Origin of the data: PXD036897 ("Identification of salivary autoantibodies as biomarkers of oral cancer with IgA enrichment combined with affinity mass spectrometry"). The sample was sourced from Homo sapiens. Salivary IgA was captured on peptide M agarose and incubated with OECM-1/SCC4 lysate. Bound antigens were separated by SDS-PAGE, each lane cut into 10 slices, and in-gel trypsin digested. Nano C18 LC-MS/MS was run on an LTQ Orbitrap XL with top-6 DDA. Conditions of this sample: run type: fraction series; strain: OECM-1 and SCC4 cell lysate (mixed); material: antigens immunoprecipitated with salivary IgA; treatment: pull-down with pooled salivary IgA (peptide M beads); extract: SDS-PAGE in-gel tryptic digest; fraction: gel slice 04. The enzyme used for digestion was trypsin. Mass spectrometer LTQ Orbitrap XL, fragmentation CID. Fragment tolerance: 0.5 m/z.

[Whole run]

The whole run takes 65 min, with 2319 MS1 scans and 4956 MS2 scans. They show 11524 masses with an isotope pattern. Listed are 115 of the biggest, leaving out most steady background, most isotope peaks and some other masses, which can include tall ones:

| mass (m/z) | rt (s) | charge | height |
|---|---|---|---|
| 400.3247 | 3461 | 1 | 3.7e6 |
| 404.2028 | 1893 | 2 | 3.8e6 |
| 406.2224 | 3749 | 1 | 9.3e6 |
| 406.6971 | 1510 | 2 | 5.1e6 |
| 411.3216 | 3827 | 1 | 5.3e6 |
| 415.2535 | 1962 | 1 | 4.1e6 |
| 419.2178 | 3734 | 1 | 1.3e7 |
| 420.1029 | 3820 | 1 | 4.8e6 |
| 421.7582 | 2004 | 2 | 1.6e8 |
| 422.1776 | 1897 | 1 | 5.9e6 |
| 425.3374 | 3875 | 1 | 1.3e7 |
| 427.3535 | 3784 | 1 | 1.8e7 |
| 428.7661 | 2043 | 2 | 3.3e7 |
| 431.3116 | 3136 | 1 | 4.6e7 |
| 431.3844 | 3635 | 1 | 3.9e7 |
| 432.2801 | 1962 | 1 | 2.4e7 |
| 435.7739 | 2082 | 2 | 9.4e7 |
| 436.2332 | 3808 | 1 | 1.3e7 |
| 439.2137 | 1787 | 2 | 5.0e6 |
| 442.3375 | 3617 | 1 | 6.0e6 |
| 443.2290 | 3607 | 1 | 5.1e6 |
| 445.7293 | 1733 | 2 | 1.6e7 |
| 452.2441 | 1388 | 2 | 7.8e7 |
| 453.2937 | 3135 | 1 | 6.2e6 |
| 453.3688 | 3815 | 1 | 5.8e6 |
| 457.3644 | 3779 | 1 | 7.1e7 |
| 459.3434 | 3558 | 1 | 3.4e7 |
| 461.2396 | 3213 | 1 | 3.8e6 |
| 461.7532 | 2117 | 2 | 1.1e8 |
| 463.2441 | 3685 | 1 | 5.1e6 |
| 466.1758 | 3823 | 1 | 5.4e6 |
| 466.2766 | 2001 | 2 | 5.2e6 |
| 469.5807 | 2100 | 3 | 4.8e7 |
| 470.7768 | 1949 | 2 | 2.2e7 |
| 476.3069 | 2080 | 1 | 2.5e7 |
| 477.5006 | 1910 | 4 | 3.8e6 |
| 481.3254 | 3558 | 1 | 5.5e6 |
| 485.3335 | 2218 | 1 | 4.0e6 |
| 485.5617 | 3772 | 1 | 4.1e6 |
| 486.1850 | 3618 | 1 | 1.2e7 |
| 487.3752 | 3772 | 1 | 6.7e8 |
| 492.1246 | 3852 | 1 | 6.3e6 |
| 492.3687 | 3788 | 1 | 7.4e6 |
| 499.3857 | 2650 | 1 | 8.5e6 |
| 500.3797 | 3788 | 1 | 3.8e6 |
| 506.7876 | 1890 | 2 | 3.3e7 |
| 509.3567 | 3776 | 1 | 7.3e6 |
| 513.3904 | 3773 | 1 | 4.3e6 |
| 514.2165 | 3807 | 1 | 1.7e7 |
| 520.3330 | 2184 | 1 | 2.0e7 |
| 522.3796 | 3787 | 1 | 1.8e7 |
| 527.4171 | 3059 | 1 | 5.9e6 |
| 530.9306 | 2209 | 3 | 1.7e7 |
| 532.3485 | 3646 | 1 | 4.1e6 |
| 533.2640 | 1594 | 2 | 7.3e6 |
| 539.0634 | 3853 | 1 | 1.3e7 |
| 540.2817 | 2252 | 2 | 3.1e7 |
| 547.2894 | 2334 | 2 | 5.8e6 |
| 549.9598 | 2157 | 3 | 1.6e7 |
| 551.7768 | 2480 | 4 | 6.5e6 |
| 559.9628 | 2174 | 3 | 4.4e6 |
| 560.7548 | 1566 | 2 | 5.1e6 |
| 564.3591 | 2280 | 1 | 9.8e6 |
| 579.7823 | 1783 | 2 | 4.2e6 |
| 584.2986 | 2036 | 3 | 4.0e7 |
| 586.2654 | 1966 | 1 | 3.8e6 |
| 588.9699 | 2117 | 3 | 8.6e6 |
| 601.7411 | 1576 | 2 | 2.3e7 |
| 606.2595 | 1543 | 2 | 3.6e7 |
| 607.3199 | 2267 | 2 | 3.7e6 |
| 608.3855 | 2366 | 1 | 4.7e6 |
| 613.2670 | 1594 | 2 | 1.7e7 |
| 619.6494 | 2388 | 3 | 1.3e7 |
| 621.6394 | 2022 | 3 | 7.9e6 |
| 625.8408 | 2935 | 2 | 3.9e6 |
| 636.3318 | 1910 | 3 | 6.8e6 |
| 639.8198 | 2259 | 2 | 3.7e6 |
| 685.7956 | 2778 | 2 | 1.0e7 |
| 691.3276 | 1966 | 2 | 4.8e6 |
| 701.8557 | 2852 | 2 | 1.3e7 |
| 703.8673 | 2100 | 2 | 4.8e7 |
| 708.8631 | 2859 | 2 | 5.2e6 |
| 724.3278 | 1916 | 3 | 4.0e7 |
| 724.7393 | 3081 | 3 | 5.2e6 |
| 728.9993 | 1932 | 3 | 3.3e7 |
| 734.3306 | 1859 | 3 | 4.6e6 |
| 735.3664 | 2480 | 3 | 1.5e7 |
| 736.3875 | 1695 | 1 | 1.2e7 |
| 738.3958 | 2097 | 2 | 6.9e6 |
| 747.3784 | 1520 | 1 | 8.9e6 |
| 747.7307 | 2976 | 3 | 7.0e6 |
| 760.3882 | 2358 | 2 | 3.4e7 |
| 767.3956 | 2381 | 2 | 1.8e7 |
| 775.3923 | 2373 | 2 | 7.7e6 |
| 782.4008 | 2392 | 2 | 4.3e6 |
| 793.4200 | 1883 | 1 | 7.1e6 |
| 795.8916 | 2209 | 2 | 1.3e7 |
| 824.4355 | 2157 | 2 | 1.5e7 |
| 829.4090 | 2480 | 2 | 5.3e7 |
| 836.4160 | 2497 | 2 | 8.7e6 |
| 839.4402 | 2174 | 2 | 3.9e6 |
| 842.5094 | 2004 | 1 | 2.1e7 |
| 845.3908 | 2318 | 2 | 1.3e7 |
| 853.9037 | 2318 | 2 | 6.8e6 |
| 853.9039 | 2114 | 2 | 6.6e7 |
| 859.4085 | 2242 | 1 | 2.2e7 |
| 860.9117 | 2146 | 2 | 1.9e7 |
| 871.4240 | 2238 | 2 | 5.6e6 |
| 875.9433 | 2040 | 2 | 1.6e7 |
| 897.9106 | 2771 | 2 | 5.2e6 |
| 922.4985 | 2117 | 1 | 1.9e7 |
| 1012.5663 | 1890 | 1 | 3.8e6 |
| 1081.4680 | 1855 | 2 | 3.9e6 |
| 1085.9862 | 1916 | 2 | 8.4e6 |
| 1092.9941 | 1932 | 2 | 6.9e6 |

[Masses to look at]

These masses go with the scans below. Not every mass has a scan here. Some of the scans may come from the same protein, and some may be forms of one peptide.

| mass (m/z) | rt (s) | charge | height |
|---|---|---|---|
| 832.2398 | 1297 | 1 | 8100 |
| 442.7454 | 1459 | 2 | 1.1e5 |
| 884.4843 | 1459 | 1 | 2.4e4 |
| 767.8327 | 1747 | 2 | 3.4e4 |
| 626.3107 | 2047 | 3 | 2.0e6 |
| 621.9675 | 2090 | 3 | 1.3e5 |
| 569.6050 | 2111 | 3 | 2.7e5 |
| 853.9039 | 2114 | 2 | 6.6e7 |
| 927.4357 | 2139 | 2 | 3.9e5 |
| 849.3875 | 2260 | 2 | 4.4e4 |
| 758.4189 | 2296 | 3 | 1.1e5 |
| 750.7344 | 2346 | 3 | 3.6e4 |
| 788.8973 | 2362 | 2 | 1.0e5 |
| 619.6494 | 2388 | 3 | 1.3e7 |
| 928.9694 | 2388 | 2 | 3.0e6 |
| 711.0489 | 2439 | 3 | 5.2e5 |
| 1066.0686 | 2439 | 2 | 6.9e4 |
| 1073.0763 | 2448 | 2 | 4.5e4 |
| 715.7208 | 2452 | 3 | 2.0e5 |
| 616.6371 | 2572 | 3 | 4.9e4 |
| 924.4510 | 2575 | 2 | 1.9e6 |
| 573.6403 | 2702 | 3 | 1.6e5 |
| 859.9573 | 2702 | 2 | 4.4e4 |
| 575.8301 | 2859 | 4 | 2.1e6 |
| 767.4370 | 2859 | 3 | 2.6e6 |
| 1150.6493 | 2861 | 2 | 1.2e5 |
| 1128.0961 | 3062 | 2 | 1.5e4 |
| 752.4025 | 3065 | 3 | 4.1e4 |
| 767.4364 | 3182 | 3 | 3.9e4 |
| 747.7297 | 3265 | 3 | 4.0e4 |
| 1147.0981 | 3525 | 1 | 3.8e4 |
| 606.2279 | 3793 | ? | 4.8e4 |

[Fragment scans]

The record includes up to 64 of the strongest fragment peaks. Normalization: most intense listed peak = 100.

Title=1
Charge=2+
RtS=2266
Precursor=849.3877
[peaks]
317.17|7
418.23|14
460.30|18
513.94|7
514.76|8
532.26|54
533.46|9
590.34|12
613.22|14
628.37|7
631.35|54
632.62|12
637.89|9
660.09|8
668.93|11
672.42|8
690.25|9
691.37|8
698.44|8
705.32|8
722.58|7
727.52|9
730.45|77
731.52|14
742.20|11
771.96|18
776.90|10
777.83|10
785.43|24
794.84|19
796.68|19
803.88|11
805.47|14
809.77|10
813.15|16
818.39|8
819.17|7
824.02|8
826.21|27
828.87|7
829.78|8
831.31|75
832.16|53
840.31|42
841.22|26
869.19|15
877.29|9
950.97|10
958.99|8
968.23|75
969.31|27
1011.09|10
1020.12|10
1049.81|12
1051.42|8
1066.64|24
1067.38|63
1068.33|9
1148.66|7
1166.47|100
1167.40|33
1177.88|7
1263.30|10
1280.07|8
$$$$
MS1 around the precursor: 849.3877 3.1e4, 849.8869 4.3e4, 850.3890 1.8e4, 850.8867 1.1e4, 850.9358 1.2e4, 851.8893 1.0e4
Fragment ions: 317.17 (y3), 418.23 (y4), 532.26 (y5), 631.35 (y6), 698.44 (y13 2+), 730.45 (y7), 731.52 (y7 isotope), 785.43 (y15 2+), 840.31 (parent-H2O 2+), 869.19 (b8), 968.23 (b9), 969.31 (b9 isotope), 1067.38 (b10), 1068.33 (b10 isotope), 1166.47 (b11), 1167.40 (b11 isotope)
Putative peptide: QSSGENC[+47.9847]DVVVNTLGK
Confidence: 0.80

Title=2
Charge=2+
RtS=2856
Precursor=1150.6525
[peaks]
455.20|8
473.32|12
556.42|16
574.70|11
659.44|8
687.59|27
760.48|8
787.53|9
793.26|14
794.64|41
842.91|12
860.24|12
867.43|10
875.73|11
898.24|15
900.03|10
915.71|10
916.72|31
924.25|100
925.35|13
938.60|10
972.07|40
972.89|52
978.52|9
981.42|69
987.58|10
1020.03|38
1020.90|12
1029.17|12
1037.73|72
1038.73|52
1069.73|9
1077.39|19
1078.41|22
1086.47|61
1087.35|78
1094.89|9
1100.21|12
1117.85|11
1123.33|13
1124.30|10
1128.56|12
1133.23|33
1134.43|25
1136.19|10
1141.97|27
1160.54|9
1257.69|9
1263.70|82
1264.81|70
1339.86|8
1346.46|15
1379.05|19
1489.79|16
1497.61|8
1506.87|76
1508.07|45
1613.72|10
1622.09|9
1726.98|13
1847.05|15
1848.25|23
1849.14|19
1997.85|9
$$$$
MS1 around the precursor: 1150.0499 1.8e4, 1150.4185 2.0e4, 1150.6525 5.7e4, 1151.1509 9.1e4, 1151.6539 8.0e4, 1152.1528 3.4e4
Fragment ions: 473.32 (y4), 556.42 (y5-H2O), 574.70 (y5), 687.59 (y6), 794.64 (b7), 875.73 (y16 2+), 924.25 (y17 2+), 972.89 (y9), 981.42 (y18 2+), 1037.73 (b9), 1038.73 (b9 isotope), 1141.97 (parent-H2O 2+), 1263.70 (y12), 1264.81 (y12 isotope), 1379.05 (y13), 1506.87 (y14), 1622.09 (y15), 1726.98 (b16), 1847.05 (y17)
Putative peptide: ILLNPQDKDGSFSVVITGLRK
Confidence: 0.99

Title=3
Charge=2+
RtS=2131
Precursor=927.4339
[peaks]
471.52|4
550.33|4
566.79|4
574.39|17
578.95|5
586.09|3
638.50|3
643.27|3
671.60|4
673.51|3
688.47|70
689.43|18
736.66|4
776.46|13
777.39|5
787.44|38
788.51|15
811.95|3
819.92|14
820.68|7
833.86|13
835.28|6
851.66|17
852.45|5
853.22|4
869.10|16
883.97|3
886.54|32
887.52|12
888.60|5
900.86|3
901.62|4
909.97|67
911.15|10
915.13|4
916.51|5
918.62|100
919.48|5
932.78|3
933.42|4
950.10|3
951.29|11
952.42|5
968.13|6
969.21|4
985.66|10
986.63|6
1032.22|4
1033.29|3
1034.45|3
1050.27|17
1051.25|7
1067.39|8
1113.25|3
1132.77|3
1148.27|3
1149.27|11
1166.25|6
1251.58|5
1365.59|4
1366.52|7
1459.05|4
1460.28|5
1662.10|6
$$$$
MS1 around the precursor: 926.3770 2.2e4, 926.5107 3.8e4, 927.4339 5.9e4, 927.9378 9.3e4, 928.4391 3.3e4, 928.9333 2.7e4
Fragment ions: 574.39 (y5), 688.47 (y6), 689.43 (y6 isotope), 776.46 (y14 2+), 787.44 (y7), 788.51 (y7 isotope), 819.92 (y15 2+), 869.10 (b8), 886.54 (y8), 887.52 (y8 isotope), 918.62 (parent-H2O 2+), 951.29 (b9-NH3), 952.42 (b9-NH3 isotope), 985.66 (y9), 986.63 (y9 isotope), 1050.27 (b10-NH3), 1051.25 (b10-NH3 isotope), 1067.39 (b10), 1251.58 (y11), 1365.59 (y12)
Putative peptide: QSSGENC[+47.9847]DVVVNTLGKR
Confidence: 0.90

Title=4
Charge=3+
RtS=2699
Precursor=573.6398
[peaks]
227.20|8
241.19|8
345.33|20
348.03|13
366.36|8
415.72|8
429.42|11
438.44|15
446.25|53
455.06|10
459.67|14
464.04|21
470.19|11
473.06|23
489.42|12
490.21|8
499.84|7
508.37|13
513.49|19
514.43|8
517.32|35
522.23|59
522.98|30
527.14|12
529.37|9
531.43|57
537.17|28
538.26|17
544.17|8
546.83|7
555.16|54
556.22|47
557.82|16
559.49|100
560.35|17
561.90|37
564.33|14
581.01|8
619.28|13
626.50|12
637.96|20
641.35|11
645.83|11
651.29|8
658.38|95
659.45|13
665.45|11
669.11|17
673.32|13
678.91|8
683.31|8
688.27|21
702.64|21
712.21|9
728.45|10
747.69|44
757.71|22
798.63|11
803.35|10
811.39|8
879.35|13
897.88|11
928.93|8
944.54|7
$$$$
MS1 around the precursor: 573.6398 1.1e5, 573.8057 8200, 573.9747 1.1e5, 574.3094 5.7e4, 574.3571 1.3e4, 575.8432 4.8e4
Fragment ions: 345.33 (y3), 429.42 (b8-H2O 2+ or y4-NH3), 438.44 (b8 2+), 446.25 (y4), 531.43 (b10 2+), 559.49 (y5), 560.35 (y5 isotope), 581.01 (b11 2+), 641.35 (b6), 658.38 (y6), 659.45 (y6 isotope), 678.91 (b13-H2O 2+), 688.27 (b13 2+), 728.45 (b7), 747.69 (y14 2+), 757.71 (y7), 811.39 (y15 2+), 944.54 (b9-H2O)
Putative peptide: PQDKDGSFSVVITGLR
Confidence: 0.99

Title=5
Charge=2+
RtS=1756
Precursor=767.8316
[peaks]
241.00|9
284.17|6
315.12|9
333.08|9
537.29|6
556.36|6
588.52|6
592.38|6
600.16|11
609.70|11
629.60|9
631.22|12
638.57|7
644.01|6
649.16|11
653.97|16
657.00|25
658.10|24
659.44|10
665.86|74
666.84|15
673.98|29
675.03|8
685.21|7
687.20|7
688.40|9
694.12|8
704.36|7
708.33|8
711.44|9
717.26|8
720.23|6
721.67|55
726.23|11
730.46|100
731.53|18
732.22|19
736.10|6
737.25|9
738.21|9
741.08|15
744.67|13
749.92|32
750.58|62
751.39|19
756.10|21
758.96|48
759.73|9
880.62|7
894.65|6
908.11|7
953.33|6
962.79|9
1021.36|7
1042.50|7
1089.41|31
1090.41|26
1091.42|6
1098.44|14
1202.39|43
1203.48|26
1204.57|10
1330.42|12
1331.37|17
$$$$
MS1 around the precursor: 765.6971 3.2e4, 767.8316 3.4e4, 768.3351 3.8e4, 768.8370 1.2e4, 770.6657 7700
Fragment ions: 315.12 (y3-H2O), 333.08 (y3), 537.29 (a5), 629.60 (y12 2+), 631.22 (y6), 665.86 (b12 2+), 685.21 (b6-NH3), 730.46 (b13 2+), 758.96 (parent-H2O 2+), 953.33 (y9-NH3), 1089.41 (b10), 1090.41 (b10 isotope), 1098.44 (y11), 1202.39 (b11), 1203.48 (b11 isotope), 1330.42 (b12)
Putative peptide: YLC[+57.0215]GAHSDGQLQEG
Confidence: 0.99

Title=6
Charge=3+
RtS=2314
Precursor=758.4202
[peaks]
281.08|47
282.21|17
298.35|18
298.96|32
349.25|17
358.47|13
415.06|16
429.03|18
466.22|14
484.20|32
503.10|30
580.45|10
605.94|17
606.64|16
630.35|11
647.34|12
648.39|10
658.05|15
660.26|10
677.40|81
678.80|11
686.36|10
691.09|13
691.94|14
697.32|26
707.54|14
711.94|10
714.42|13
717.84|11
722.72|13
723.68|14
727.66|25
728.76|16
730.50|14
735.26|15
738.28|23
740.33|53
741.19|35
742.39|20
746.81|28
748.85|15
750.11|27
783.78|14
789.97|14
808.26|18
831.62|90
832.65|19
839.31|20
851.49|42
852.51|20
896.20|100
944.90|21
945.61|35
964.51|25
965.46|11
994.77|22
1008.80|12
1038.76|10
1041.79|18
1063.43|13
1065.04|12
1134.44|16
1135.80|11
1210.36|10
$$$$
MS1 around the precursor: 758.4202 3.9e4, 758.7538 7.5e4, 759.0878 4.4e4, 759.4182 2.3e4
Fragment ions: 466.22 (b5-H2O), 484.20 (b5), 580.45 (y4), 605.94 (b14 2+), 677.40 (y5), 697.32 (y20 3+), 711.94 (b16 2+), 717.84 (y13 2+), 831.62 (y16 2+), 851.49 (y6), 852.51 (y6 isotope), 944.90 (y18 2+), 964.51 (y7), 965.46 (y7 isotope), 994.77 (y19 2+), 1063.43 (y8), 1134.44 (y9)
Putative peptide: SPTVVKGVAGGSVAVLC[+71.0371]PYNRK
Confidence: 0.75

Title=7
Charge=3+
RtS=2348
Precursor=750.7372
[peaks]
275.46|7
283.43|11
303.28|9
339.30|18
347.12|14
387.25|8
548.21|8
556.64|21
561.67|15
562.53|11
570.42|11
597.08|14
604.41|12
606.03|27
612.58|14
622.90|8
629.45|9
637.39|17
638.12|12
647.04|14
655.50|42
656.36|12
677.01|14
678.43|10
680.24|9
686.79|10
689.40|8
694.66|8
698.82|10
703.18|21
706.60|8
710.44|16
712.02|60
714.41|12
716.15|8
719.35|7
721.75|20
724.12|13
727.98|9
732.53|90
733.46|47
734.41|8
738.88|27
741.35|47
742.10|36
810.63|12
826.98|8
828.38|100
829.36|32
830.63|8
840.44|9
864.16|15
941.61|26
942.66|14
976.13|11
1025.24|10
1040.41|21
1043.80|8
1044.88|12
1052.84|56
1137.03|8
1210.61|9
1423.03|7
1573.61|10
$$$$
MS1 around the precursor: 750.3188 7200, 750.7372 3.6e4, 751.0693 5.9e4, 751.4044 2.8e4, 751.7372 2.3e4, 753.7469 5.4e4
Fragment ions: 303.28 (y2), 339.30 (y5 2+), 570.42 (b13 2+), 606.03 (b14 2+ or y10 2+), 622.90 (y18 3+), 655.50 (b15 2+), 689.40 (y20 3+), 706.60 (y13 2+), 712.02 (b16 2+), 721.75 (y21 3+), 742.10 (y14 2+), 826.98 (b18-H2O 2+), 828.38 (y6), 829.36 (y6 isotope), 941.61 (y7), 942.66 (y7 isotope), 1040.41 (y8 or b12), 1052.84 (b21 2+), 1210.61 (y10 or b14), 1423.03 (b16), 1573.61 (b17)
Putative peptide: SPTVVKGVAGGSVAVLC[+47.9847]PYNRK
Confidence: 0.90

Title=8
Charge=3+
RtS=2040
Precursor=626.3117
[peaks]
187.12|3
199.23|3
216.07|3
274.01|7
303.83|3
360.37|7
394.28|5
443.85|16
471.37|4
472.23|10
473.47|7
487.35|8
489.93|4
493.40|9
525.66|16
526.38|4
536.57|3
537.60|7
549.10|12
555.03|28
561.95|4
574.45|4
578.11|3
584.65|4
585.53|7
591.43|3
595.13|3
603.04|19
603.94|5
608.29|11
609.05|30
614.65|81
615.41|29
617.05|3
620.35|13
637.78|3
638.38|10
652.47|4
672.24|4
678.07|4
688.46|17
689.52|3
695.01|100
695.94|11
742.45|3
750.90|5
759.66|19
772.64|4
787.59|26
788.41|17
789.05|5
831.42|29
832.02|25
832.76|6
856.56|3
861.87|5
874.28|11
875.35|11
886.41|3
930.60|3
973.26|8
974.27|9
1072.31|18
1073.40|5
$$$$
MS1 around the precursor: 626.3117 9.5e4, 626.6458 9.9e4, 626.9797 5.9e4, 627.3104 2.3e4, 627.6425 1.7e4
Fragment ions: no ion series assigned
Putative peptide: unassigned

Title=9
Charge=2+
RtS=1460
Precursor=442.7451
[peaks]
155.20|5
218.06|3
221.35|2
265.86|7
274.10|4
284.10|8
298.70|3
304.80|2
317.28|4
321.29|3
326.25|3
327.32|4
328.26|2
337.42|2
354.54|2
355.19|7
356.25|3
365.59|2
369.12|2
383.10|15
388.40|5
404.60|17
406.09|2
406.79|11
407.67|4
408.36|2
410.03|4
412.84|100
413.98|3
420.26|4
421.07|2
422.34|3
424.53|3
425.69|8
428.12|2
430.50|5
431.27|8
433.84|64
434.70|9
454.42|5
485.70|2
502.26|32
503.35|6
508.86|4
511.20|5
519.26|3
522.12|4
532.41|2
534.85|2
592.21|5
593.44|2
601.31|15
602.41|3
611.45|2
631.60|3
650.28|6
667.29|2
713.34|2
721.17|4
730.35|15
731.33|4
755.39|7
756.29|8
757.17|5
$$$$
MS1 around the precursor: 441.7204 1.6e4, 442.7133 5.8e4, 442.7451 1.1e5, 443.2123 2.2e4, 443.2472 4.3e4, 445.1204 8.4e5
Fragment ions: 155.20 (b2), 218.06 (y2), 284.10 (b3), 317.28 (y3), 355.19 (a4), 383.10 (b4), 431.27 (y4), 433.84 (parent-H2O 2+), 502.26 (y5), 503.35 (y5 isotope), 601.31 (y6), 602.41 (y6 isotope), 650.28 (b7-NH3), 667.29 (b7), 713.34 (y7-NH3), 730.35 (y7), 731.33 (y7 isotope)
Putative peptide: GPEVANVAK
Confidence: 0.99

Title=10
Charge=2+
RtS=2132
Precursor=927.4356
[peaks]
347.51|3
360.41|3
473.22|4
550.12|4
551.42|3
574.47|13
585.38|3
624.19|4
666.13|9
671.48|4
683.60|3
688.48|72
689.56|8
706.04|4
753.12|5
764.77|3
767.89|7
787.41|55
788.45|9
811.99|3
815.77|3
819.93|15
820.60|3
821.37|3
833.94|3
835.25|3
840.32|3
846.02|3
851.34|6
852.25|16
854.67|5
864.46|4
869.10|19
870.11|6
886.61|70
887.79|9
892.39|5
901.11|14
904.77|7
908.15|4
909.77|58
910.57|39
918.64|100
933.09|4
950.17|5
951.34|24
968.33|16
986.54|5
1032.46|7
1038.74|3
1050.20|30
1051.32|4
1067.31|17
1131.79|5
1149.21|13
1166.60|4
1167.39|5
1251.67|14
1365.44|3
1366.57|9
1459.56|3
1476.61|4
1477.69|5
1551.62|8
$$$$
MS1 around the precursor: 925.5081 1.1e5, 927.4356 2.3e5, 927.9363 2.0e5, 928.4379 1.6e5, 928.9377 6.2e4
Fragment ions: no ion series assigned
Putative peptide: unassigned

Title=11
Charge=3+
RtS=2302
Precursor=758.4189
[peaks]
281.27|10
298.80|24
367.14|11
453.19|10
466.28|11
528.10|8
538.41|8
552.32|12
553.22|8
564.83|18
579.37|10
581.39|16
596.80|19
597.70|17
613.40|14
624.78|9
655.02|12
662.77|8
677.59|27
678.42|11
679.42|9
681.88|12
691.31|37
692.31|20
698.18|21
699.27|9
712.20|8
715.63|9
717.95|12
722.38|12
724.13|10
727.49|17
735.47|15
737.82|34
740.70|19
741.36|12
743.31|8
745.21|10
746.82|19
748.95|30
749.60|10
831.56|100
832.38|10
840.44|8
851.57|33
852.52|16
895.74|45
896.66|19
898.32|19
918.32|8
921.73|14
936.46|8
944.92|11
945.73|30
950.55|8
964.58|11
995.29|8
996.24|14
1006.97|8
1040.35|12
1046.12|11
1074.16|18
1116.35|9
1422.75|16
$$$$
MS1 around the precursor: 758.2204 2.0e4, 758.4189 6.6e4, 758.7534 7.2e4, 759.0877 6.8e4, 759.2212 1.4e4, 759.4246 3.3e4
Relative to scan 7, this peptide measures about 23.05 Da heavier. Recurring here: that scan's b16 and b16 2+. Shifted by that mass, divided by the ion's charge: scan 7's y6 to 851.57, y7 to 964.58, y13 2+ to 717.95.
Fragment ions: 367.14 (b4-H2O), 466.28 (b5-H2O), 691.31 (y5), 692.31 (y5 isotope), 712.20 (b16 2+), 717.95 (y13 2+), 831.56 (y16 2+), 840.44 (b18 2+), 851.57 (y6), 852.52 (y6 isotope), 895.74 (y17 2+), 944.92 (y18 2+), 964.58 (y7), 1422.75 (b16)
Putative peptide: SPTVVKGVAGGSVAVLC[+57.0215]PYNR[+14.0157]K
Confidence: 0.80

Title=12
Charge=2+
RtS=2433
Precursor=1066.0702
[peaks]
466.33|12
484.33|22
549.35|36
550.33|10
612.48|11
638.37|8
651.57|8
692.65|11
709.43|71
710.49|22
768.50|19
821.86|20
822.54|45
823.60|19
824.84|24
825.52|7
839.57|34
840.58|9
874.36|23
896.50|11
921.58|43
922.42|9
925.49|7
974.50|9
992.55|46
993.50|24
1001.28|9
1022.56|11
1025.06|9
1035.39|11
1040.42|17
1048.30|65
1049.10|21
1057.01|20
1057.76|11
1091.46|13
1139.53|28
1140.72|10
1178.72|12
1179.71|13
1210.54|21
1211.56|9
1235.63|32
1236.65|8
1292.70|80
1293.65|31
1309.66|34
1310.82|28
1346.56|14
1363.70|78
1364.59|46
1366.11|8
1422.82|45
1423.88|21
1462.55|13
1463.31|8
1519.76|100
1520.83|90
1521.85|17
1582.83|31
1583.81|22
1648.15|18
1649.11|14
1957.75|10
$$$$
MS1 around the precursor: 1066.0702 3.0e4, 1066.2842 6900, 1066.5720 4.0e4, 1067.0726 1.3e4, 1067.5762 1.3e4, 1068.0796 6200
Against scan 7, this peptide measures about 119.06 Da lighter. Recurring here: scan 7's b16. Moved by the same mass: that scan's y6 to 709.43 (y5 here), y7 to 822.54 (y6 here).
Fragment ions: 466.33 (b5-H2O), 484.33 (b5), 549.35 (y4), 550.33 (y4 isotope), 612.48 (b6), 651.57 (b7-H2O), 709.43 (y5), 710.49 (y5 isotope), 768.50 (b8), 822.54 (y6), 823.60 (y6 isotope), 824.84 (y16 2+), 839.57 (b9), 840.58 (b9 isotope), 874.36 (y17 2+), 896.50 (b10), 921.58 (y7), 922.42 (y7 isotope), 925.49 (a11), 974.50 (y8-H2O or y19 2+), 992.55 (y8), 993.50 (y8 isotope), 1022.56 (b12-H2O or y20 2+), 1040.42 (b12), 1057.01 (parent-H2O 2+), 1091.46 (y9), 1139.53 (b13), 1140.72 (b13 isotope), 1178.72 (y10), 1210.54 (b14), 1211.56 (b14 isotope), 1235.63 (y11), 1236.65 (y11 isotope), 1292.70 (y12), 1293.65 (y12 isotope), 1309.66 (b15), 1310.82 (b15 isotope), 1363.70 (y13), 1364.59 (y13 isotope), 1422.82 (b16), 1423.88 (b16 isotope), 1462.55 (y14), 1519.76 (y15), 1520.83 (y15 isotope), 1582.83 (b17), 1583.81 (b17 isotope), 1648.15 (y16), 1649.11 (y16 isotope)
Putative peptide: SPTVVKGVAGGSVAVLC[+57.0215]PYNR
Confidence: 0.99

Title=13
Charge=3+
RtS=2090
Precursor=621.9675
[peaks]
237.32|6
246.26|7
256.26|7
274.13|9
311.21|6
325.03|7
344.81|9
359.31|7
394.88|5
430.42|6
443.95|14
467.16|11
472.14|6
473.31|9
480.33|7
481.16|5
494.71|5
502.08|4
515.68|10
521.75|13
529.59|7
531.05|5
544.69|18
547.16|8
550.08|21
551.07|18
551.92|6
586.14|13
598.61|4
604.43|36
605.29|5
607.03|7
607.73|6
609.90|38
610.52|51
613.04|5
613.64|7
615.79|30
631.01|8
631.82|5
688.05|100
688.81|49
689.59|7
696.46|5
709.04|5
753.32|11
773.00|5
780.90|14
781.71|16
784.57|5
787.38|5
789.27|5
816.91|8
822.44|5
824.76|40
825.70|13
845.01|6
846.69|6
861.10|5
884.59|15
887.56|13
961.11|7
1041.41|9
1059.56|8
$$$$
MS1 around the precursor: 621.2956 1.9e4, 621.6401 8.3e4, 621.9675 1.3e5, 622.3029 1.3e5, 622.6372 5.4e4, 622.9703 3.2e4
Fragment ions: 344.81 (y6 2+), 443.95 (y8 2+), 473.31 (y4), 550.08 (y15 3+), 604.43 (b6), 605.29 (b6 isotope), 631.01 (y11 2+), 688.05 (y12 2+), 696.46 (b13 2+), 753.32 (b14 2+), 780.90 (y14 2+), 781.71 (b15 2+), 824.76 (y15 2+), 1059.56 (b10-H2O)
Putative peptide: Q[+0.9840]SSGENC[+57.0215]DVVVNTLGKR
Confidence: 0.40
Lower-ranked matches: QSSGENC[+57.0215]DVVVN[+0.9840]TLGKR [0.30]; QSSGEN[+0.9840]C[+57.0215]DVVVNTLGKR [0.20]
Positional isomers that this scan does not fully resolve.

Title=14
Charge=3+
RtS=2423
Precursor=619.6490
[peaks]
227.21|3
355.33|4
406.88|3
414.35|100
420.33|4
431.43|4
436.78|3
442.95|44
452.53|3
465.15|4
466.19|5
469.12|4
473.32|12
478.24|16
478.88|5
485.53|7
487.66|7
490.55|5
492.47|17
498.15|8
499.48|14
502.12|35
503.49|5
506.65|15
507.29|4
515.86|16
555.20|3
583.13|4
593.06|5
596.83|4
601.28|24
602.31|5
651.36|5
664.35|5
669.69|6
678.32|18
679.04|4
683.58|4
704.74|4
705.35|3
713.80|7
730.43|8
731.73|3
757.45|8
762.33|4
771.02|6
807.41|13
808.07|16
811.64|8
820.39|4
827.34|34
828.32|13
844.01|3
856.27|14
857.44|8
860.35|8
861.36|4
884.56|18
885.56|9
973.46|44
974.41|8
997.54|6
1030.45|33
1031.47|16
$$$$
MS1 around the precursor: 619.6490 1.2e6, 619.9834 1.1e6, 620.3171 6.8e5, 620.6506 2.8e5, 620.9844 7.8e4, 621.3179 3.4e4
Relative to scan 9, this peptide measures about 972.45 Da heavier. Shared peaks include scan 9's y5, y6 and y7.
Fragment ions: 414.35 (y8 2+), 442.95 (y9 2+), 478.24 (b9-H2O 2+), 492.47 (b5), 499.48 (y10 2+), 502.12 (y5), 506.65 (b10-H2O 2+), 515.86 (b10 2+), 601.28 (y6), 602.31 (y6 isotope), 678.32 (b13 2+), 683.58 (y13 2+), 713.80 (b14 2+), 730.43 (y7), 771.02 (b15 2+), 807.41 (y15 2+), 820.39 (b16 2+), 827.34 (y8), 828.32 (y8 isotope), 856.27 (b17 2+), 860.35 (b8), 861.36 (b8 isotope), 884.56 (y9), 885.56 (y9 isotope), 973.46 (b9), 974.41 (b9 isotope), 997.54 (y10), 1030.45 (b10), 1031.47 (b10 isotope)
Putative peptide: GSVTFHC[+57.0215]ALGPEVANVAK
Confidence: 0.99

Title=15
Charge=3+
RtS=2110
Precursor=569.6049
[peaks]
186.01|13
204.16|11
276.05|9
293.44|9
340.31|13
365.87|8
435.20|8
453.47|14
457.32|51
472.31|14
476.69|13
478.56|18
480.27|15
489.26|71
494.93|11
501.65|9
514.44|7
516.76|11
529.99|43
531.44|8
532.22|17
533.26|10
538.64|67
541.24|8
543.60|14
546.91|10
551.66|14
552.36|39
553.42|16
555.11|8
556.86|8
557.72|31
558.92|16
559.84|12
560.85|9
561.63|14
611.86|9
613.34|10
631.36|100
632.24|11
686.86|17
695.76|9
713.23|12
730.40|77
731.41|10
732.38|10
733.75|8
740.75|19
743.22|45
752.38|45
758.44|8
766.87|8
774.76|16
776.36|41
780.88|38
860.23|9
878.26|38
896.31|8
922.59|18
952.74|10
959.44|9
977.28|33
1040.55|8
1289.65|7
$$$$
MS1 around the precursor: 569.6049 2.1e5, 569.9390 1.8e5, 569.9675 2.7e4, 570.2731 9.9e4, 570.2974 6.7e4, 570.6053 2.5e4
Fragment ions: 186.01 (y2-H2O), 204.16 (y2), 365.87 (y7 2+), 480.27 (b9-H2O 2+), 489.26 (b9 2+), 514.44 (y5-H2O), 529.99 (b10-H2O 2+), 532.22 (y5), 538.64 (b10 2+), 613.34 (y6-H2O), 631.36 (y6), 632.24 (y6 isotope), 686.86 (b13-H2O 2+), 695.76 (b13 2+), 730.40 (y7), 731.41 (y7 isotope), 743.22 (b14-H2O 2+), 752.38 (b14 2+), 780.88 (b15 2+), 860.23 (b8-H2O), 878.26 (b8), 977.28 (b9), 1289.65 (b12)
Putative peptide: QSSGENC[+57.0215]DVVVNTLGK
Confidence: 0.99

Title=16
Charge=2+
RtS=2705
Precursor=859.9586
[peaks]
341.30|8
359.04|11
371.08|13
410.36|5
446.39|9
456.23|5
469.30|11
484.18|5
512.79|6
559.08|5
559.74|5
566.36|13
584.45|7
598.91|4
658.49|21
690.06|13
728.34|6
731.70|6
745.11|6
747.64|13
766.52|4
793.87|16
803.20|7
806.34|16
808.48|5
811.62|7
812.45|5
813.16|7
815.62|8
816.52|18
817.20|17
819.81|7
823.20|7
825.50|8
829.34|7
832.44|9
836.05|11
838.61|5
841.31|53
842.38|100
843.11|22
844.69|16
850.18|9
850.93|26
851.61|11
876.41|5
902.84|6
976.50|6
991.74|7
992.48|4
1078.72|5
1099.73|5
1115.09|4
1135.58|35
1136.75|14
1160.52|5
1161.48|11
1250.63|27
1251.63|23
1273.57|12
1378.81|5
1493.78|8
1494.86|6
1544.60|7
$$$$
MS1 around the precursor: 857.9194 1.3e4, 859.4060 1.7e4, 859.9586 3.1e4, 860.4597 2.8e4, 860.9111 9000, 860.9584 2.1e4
The same neutral mass as scan 4, at another charge and at about the same time. Recurring here: that scan's b7, y4, y6, y14 2+ and y15 2+.
Fragment ions: 341.30 (b3), 446.39 (y4), 469.30 (b4), 566.36 (b5-H2O), 584.45 (b5), 658.49 (y6), 690.06 (y13 2+), 728.34 (b7), 747.64 (y14 2+), 811.62 (y15 2+), 844.69 (y8), 850.93 (parent-H2O 2+), 991.74 (y9), 1078.72 (y10), 1135.58 (y11), 1136.75 (y11 isotope), 1160.52 (b11), 1250.63 (y12), 1251.63 (y12 isotope), 1273.57 (b12), 1378.81 (y13), 1493.78 (y14), 1494.86 (y14 isotope)
Putative peptide: PQDKDGSFSVVITGLR
Confidence: 0.99

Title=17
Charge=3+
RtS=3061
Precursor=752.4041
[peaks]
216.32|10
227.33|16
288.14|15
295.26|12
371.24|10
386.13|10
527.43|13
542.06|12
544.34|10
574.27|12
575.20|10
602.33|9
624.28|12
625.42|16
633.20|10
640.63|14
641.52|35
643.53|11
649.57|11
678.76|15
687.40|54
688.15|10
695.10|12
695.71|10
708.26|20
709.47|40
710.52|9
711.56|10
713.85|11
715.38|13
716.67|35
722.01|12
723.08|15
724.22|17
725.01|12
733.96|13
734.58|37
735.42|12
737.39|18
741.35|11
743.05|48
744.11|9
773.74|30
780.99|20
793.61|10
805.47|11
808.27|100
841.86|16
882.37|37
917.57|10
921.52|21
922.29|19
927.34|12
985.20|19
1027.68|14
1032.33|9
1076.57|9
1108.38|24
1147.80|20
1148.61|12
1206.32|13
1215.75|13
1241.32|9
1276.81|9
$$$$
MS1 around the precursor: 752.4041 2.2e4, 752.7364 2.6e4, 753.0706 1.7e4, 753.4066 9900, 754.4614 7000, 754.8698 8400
Fragment ions: 288.14 (y2), 386.13 (y3-NH3 or a4), 542.06 (b5), 574.27 (y9 2+), 624.28 (b6-NH3), 641.52 (b6), 687.40 (y11 2+), 709.47 (y5), 710.52 (y5 isotope), 715.38 (b13-H2O 2+), 724.22 (b13 2+), 737.39 (b7-NH3), 808.27 (y6 or y13 2+), 882.37 (b8), 921.52 (y7 or y15 2+), 927.34 (b16 2+), 1108.38 (b10), 1276.81 (y10)
Putative peptide: NADLQVLKPEPELVYE[+14.0157]DLR
Confidence: 0.65
Lower-ranked matches: NADLQVLKPEPELVYED[+14.0157]LR [0.25]
Positional isomers that this scan does not fully resolve.

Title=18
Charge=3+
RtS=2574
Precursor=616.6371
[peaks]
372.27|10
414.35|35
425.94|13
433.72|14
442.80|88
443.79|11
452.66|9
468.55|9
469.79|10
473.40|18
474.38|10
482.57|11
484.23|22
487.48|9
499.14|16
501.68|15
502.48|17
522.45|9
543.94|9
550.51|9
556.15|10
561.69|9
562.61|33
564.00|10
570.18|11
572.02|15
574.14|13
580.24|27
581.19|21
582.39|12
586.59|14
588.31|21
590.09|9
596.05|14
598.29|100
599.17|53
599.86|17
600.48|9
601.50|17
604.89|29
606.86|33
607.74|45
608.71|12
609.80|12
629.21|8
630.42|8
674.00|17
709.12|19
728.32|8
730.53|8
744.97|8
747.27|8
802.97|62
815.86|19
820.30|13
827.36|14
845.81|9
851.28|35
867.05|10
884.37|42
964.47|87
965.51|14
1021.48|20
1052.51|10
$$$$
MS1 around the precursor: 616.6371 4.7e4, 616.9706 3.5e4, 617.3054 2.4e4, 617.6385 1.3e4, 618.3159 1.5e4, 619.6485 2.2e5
Compared with scan 14, the neutral mass is about 9.04 Da lighter. The peaks in common include that scan's y6, y7, y8, y9 and y9 2+. Shifted by that mass, divided by the ion's charge: scan 14's b8 to 851.28, b9 to 964.47, b10 to 1021.48, b13 2+ to 674.00, b16 2+ to 815.86.
Fragment ions: 414.35 (y8 2+ or y4-NH3), 442.80 (y9 2+), 502.48 (y5 or b10-H2O 2+), 601.50 (y6), 629.21 (b6), 674.00 (b13 2+), 730.53 (y7), 802.97 (y15 2+), 815.86 (b16 2+), 827.36 (y8), 851.28 (b8), 884.37 (y9), 964.47 (b9), 965.51 (b9 isotope), 1021.48 (b10)
Putative peptide: GSVTFHC[+47.9847]ALGPEVANVAK
Confidence: 0.85

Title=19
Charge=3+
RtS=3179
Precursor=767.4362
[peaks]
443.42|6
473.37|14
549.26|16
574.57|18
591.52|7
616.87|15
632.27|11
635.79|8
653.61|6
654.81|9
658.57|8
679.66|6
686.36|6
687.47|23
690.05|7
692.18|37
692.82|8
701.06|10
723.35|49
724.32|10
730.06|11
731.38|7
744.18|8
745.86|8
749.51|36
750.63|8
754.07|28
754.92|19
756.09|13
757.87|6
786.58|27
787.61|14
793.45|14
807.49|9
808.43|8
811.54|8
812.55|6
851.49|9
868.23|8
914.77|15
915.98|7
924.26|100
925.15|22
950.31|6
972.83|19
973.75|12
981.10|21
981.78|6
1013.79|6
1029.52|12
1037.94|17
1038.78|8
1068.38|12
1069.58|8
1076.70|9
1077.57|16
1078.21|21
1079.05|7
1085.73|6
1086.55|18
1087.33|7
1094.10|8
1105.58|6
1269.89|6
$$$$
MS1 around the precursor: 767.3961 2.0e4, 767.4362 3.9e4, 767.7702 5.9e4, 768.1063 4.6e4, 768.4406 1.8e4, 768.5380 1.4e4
The same neutral mass as scan 2, at another charge, but 5 min later. Shared peaks include scan 2's y4, y5, y6, y9, y17 2+ and y18 2+.
Fragment ions: 443.42 (y8 2+), 473.37 (y4), 574.57 (y5), 591.52 (b11 2+), 654.81 (y18 3+), 679.66 (b6), 687.47 (y6), 690.05 (y13 2+), 692.18 (y19 3+), 730.06 (y20 3+), 754.07 (y14 2+), 786.58 (y7), 787.61 (y7 isotope), 807.49 (b15 2+), 811.54 (y15 2+), 914.77 (b17 2+), 924.26 (y17 2+), 972.83 (y9), 973.75 (y9 isotope), 981.10 (y18 2+), 1037.94 (y19 2+), 1076.70 (b10-H2O)
Putative peptide: ILLNPQDKDGSFSVVITGLRK
Confidence: 0.99

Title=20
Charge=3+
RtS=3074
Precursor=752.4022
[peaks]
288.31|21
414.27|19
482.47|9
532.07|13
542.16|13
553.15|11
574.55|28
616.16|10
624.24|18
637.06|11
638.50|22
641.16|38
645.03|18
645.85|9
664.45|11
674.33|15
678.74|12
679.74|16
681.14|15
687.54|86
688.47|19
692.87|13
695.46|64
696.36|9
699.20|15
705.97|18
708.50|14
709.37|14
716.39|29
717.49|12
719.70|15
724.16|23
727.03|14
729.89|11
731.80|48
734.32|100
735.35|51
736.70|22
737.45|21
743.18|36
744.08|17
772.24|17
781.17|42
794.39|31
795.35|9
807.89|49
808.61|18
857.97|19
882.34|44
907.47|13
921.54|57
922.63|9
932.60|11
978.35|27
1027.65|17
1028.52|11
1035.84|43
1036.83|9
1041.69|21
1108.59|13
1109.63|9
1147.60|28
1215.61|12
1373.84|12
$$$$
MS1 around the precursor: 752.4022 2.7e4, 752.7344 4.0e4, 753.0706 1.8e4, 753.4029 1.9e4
Fragment ions: 288.31 (y2), 414.27 (b4), 532.07 (y4), 542.16 (b5), 574.55 (y9 2+), 624.24 (b6-NH3), 641.16 (b6), 687.54 (y11 2+), 695.46 (y5), 696.36 (y5 isotope), 731.80 (b13 2+), 737.45 (b7-NH3), 781.17 (b14 2+), 794.39 (y6), 795.35 (y6 isotope), 807.89 (y13 2+), 857.97 (y14 2+), 882.34 (b8), 907.47 (y7), 921.54 (y15 2+), 978.35 (y16 2+), 1035.84 (y17 2+), 1108.59 (b10), 1109.63 (b10 isotope), 1147.60 (y9), 1373.84 (y11)
Putative peptide: NADLQVLKPEPE[+14.0157]LVYEDLR
Confidence: 0.85

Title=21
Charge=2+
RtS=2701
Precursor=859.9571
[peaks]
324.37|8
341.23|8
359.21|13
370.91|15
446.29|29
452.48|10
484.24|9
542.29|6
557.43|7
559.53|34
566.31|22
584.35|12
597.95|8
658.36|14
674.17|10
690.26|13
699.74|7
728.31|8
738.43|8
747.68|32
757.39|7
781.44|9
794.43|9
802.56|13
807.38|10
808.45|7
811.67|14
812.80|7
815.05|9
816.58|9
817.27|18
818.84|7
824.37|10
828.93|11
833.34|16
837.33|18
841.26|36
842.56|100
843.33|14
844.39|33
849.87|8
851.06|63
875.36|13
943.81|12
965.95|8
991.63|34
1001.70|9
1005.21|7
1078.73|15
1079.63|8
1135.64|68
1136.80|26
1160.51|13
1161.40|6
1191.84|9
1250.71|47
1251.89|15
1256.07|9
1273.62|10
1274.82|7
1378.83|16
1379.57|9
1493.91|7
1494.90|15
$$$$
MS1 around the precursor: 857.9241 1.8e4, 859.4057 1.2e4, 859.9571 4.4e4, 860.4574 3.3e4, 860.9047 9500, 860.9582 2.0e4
The same neutral mass as scan 4, in a different charge state and at about the same time. Recurring here: scan 4's b7, y4, y5, y6, y7, y14 2+ and y15 2+.
Fragment ions: 341.23 (b3), 446.29 (y4), 542.29 (y5-NH3), 559.53 (y5), 566.31 (b5-H2O), 584.35 (b5), 658.36 (y6), 728.31 (b7), 738.43 (y14-H2O 2+), 747.68 (y14 2+), 757.39 (y7), 802.56 (y15-H2O 2+), 811.67 (y15 2+), 844.39 (y8), 851.06 (parent-H2O 2+), 875.36 (b8), 991.63 (y9), 1078.73 (y10), 1079.63 (y10 isotope), 1135.64 (y11), 1136.80 (y11 isotope), 1160.51 (b11), 1161.40 (b11 isotope), 1250.71 (y12), 1251.89 (y12 isotope), 1273.62 (b12), 1378.83 (y13), 1493.91 (y14)
Putative peptide: PQDKDGSFSVVITGLR
Confidence: 0.99

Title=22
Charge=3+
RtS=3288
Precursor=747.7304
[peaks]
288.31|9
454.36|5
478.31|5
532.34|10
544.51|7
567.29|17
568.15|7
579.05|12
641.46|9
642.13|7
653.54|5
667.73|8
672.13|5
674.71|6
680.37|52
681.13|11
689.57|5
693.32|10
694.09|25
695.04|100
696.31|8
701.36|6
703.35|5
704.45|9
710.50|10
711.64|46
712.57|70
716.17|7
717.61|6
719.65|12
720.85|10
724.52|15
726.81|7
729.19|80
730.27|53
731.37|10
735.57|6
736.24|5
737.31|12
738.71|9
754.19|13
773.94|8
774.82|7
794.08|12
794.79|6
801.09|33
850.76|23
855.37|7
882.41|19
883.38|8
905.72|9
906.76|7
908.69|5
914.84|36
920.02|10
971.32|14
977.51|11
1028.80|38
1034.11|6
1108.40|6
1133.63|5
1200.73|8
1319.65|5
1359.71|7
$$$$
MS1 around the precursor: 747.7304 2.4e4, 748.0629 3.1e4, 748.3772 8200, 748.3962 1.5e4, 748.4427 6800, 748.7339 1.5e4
Compared with scan 20, the neutral mass is about 14.02 Da lighter. Shared peaks include scan 20's b8, b10, y4, y5 and y6. Shifted by that mass, divided by the ion's charge: that scan's b13 2+ to 724.52, b14 2+ to 773.94, y11 2+ to 680.37, y13 2+ to 801.09, y14 2+ to 850.76.
Fragment ions: 532.34 (y4), 567.29 (y9 2+ or y14 3+), 667.73 (b12 2+), 680.37 (y11 2+), 695.04 (y5), 724.52 (b13 2+), 736.24 (b7-H2O), 737.31 (b7-NH3), 754.19 (b7), 773.94 (b14 2+), 794.08 (y6), 801.09 (y13 2+), 850.76 (y14 2+), 855.37 (b15 2+), 882.41 (b8), 883.38 (b8 isotope), 914.84 (y15 2+), 920.02 (b16 2+), 971.32 (y16 2+), 977.51 (b17 2+), 1028.80 (y17 2+), 1034.11 (b18 2+), 1108.40 (b10)
Putative peptide: NADLQVLKPEPELVYEDLR
Confidence: 0.99

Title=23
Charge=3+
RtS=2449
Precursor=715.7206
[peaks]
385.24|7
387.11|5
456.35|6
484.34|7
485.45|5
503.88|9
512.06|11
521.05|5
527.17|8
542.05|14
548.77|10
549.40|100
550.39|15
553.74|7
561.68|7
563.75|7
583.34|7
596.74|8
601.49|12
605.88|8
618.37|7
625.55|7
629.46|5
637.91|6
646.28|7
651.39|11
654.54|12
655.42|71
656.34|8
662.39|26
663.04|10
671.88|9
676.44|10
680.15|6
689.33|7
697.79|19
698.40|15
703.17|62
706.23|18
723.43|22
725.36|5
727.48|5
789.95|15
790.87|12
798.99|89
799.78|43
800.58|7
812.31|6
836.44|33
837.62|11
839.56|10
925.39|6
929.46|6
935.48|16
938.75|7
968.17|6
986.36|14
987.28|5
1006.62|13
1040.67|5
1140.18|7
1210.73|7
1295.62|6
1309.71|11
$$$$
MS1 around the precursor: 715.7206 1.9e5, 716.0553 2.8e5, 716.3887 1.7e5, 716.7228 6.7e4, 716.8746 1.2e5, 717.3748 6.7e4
Against scan 12, the neutral mass is about 14.01 Da heavier. The peaks in common include scan 12's b5, b9, b12, b14, b15 and y4. Moved by the same mass: that scan's y5 to 723.43, y6 to 836.44, y7 to 935.48, y8 to 1006.62.
Fragment ions: 385.24 (b4), 456.35 (a5), 484.34 (b5), 503.88 (y8 2+), 512.06 (b12-H2O 2+), 521.05 (b12 2+), 549.40 (y4), 550.39 (y4 isotope), 596.74 (y10 2+ or b14-H2O 2+), 605.88 (b14 2+), 625.55 (y11 2+), 651.39 (b7-H2O), 655.42 (b15 2+), 689.33 (y13 2+), 703.17 (b16-H2O 2+), 723.43 (y5), 789.95 (b17-H2O 2+), 798.99 (b17 2+), 836.44 (y6), 837.62 (y6 isotope), 839.56 (b9), 935.48 (y7), 986.36 (b20 2+), 1006.62 (y8), 1040.67 (b12), 1210.73 (b14), 1309.71 (b15)
Putative peptide: SPTVVKGVAGGSVAVLC[+71.0371]PYNR
Confidence: 0.90

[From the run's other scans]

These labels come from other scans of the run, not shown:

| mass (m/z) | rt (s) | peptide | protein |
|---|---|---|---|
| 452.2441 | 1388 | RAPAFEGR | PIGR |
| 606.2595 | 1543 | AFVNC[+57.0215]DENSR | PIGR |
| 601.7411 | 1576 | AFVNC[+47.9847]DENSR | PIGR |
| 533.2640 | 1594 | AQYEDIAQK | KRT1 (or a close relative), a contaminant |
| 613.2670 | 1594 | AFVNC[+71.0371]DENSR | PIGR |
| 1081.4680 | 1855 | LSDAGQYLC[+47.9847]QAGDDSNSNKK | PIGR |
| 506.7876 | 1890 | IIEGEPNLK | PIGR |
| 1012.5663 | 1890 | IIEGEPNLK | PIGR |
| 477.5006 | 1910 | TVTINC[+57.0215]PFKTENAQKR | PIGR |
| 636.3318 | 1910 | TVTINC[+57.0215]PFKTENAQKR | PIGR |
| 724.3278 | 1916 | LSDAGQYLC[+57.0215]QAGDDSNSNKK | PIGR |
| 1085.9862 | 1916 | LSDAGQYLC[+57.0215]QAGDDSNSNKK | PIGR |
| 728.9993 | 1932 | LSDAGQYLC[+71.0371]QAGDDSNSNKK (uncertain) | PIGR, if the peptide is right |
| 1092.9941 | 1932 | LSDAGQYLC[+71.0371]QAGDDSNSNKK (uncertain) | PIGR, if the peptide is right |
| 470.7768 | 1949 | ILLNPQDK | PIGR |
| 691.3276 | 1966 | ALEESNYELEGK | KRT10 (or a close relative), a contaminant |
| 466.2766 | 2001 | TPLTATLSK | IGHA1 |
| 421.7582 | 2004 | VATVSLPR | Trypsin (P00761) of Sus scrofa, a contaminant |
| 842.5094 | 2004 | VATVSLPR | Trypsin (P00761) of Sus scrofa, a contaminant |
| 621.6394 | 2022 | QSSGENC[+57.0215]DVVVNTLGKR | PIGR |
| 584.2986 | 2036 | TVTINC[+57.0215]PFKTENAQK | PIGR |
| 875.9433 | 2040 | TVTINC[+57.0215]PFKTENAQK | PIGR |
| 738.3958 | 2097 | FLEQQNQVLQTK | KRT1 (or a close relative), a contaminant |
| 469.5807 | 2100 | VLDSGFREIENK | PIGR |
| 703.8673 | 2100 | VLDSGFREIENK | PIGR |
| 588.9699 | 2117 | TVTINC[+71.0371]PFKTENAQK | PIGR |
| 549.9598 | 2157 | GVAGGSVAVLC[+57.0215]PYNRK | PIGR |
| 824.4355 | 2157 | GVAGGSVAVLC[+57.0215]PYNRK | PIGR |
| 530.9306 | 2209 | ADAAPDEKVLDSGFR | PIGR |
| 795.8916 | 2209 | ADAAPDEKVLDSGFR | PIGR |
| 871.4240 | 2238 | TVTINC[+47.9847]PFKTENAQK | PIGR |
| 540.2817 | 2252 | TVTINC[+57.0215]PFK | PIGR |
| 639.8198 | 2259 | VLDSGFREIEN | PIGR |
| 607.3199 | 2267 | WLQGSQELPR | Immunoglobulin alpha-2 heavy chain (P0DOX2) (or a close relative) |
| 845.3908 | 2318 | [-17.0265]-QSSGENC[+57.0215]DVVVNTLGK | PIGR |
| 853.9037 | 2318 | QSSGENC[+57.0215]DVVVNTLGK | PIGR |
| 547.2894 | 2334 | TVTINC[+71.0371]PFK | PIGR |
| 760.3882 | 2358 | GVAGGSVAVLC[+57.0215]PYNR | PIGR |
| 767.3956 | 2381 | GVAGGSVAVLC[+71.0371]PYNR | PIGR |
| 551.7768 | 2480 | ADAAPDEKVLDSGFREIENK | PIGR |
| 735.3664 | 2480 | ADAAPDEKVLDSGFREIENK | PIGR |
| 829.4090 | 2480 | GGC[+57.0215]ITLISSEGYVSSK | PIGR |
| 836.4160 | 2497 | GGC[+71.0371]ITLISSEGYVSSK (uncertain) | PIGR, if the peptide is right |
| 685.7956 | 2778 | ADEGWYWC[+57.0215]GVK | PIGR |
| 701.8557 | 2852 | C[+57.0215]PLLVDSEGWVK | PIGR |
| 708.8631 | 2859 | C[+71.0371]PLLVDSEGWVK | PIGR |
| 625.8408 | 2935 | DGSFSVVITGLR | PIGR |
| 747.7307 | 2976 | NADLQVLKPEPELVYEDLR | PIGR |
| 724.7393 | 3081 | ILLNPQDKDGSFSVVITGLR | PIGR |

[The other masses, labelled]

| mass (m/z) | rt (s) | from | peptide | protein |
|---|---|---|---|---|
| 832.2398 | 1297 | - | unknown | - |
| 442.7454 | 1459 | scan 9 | GPEVANVAK | PIGR |
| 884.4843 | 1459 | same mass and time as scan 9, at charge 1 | GPEVANVAK | PIGR |
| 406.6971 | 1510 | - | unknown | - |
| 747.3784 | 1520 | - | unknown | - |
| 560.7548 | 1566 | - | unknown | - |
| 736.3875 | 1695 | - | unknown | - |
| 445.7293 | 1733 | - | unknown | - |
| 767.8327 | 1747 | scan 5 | YLC[+57.0215]GAHSDGQLQEG | PIGR |
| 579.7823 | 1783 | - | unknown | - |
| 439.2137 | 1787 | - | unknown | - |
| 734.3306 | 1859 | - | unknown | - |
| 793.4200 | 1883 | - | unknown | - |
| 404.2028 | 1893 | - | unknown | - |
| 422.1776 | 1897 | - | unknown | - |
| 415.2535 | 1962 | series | probably a PEG-type polymer or detergent, in a series with steps of C2H4O | - |
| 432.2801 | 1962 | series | probably a PEG-type polymer or detergent, in a series with steps of C2H4O | - |
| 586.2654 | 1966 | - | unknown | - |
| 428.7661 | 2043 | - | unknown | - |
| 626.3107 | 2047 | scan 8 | unknown | - |
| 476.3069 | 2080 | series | probably a PEG-type polymer or detergent, in a series with steps of C2H4O | - |
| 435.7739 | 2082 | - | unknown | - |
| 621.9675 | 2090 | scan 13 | Q[+0.9840]SSGENC[+57.0215]DVVVNTLGKR (site uncertain) | PIGR |
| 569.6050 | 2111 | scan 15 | QSSGENC[+57.0215]DVVVNTLGK | PIGR |
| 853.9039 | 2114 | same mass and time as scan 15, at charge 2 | QSSGENC[+57.0215]DVVVNTLGK | PIGR |
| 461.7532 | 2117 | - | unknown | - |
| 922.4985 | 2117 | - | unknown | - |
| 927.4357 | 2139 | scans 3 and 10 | QSSGENC[+47.9847]DVVVNTLGKR | PIGR |
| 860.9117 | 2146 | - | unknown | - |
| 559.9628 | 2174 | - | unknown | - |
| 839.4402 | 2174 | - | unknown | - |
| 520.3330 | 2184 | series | probably a PEG-type polymer or detergent, in a series with steps of C2H4O | - |
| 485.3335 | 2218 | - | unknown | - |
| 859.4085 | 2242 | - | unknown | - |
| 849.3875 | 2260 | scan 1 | QSSGENC[+47.9847]DVVVNTLGK (uncertain) | PIGR, if the peptide is right |
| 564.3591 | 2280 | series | probably a PEG-type polymer or detergent, in a series with steps of C2H4O | - |
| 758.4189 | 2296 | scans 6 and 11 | SPTVVKGVAGGSVAVLC[+57.0215]PYNR[+14.0157]K (uncertain) | PIGR, if the peptide is right |
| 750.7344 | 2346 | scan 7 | SPTVVKGVAGGSVAVLC[+47.9847]PYNRK | PIGR |
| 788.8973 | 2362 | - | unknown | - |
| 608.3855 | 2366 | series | probably a PEG-type polymer or detergent, in a series with steps of C2H4O | - |
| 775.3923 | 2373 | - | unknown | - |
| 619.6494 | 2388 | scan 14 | GSVTFHC[+57.0215]ALGPEVANVAK | PIGR |
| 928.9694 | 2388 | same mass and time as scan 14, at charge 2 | GSVTFHC[+57.0215]ALGPEVANVAK | PIGR |
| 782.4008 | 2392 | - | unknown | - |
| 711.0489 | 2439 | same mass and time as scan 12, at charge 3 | SPTVVKGVAGGSVAVLC[+57.0215]PYNR | PIGR |
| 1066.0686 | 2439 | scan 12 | SPTVVKGVAGGSVAVLC[+57.0215]PYNR | PIGR |
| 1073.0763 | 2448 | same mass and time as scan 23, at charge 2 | SPTVVKGVAGGSVAVLC[+71.0371]PYNR | PIGR |
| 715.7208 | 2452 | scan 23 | SPTVVKGVAGGSVAVLC[+71.0371]PYNR | PIGR |
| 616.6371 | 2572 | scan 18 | GSVTFHC[+47.9847]ALGPEVANVAK | PIGR |
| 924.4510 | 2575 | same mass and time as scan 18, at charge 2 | GSVTFHC[+47.9847]ALGPEVANVAK | PIGR |
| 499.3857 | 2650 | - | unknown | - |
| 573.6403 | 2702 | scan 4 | PQDKDGSFSVVITGLR | PIGR |
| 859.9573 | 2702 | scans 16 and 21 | PQDKDGSFSVVITGLR | PIGR |
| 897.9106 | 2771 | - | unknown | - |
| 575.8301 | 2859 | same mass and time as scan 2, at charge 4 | ILLNPQDKDGSFSVVITGLRK | PIGR |
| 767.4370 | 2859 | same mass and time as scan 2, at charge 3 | ILLNPQDKDGSFSVVITGLRK | PIGR |
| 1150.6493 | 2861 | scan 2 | ILLNPQDKDGSFSVVITGLRK | PIGR |
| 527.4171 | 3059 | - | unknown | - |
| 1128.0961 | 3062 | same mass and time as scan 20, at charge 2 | NADLQVLKPEPE[+14.0157]LVYEDLR | PIGR |
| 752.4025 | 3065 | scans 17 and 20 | NADLQVLKPEPE[+14.0157]LVYEDLR | PIGR |
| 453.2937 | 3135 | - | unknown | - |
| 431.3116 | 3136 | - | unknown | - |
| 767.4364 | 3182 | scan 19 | ILLNPQDKDGSFSVVITGLRK | PIGR |
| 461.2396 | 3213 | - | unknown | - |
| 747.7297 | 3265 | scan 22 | NADLQVLKPEPELVYEDLR | PIGR |
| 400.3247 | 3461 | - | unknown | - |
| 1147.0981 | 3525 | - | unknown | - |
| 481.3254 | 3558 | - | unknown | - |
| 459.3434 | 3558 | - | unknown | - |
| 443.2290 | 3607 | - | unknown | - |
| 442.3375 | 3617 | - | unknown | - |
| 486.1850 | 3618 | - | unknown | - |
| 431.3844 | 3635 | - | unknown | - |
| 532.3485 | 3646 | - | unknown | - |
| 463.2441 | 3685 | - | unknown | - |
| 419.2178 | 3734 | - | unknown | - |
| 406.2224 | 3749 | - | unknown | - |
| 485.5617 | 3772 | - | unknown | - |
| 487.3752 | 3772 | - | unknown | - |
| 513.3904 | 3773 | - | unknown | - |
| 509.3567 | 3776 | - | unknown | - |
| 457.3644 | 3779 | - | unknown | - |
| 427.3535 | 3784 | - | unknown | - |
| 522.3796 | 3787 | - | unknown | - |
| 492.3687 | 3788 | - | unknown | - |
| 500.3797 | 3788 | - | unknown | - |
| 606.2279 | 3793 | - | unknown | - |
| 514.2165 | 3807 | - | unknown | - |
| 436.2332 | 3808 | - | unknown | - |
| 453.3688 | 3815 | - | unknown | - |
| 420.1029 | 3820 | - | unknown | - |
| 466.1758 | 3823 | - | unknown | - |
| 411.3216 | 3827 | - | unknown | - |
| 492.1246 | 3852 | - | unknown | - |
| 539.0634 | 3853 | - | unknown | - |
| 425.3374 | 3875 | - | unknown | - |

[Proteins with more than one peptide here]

- Scans 2, 3, 4, 5, 7, 9, 12, 13, 14, 15, 16, 17, 18, 19, 20, 21, 22 and 23: 10 peptides of Polymeric immunoglobulin receptor (PIGR, P01833). These scans cover residues 232-268, 273-289, 297-317, 323-336 and 355-376 of its 764 residues. Scans 1, 6 and 11 may belong here too.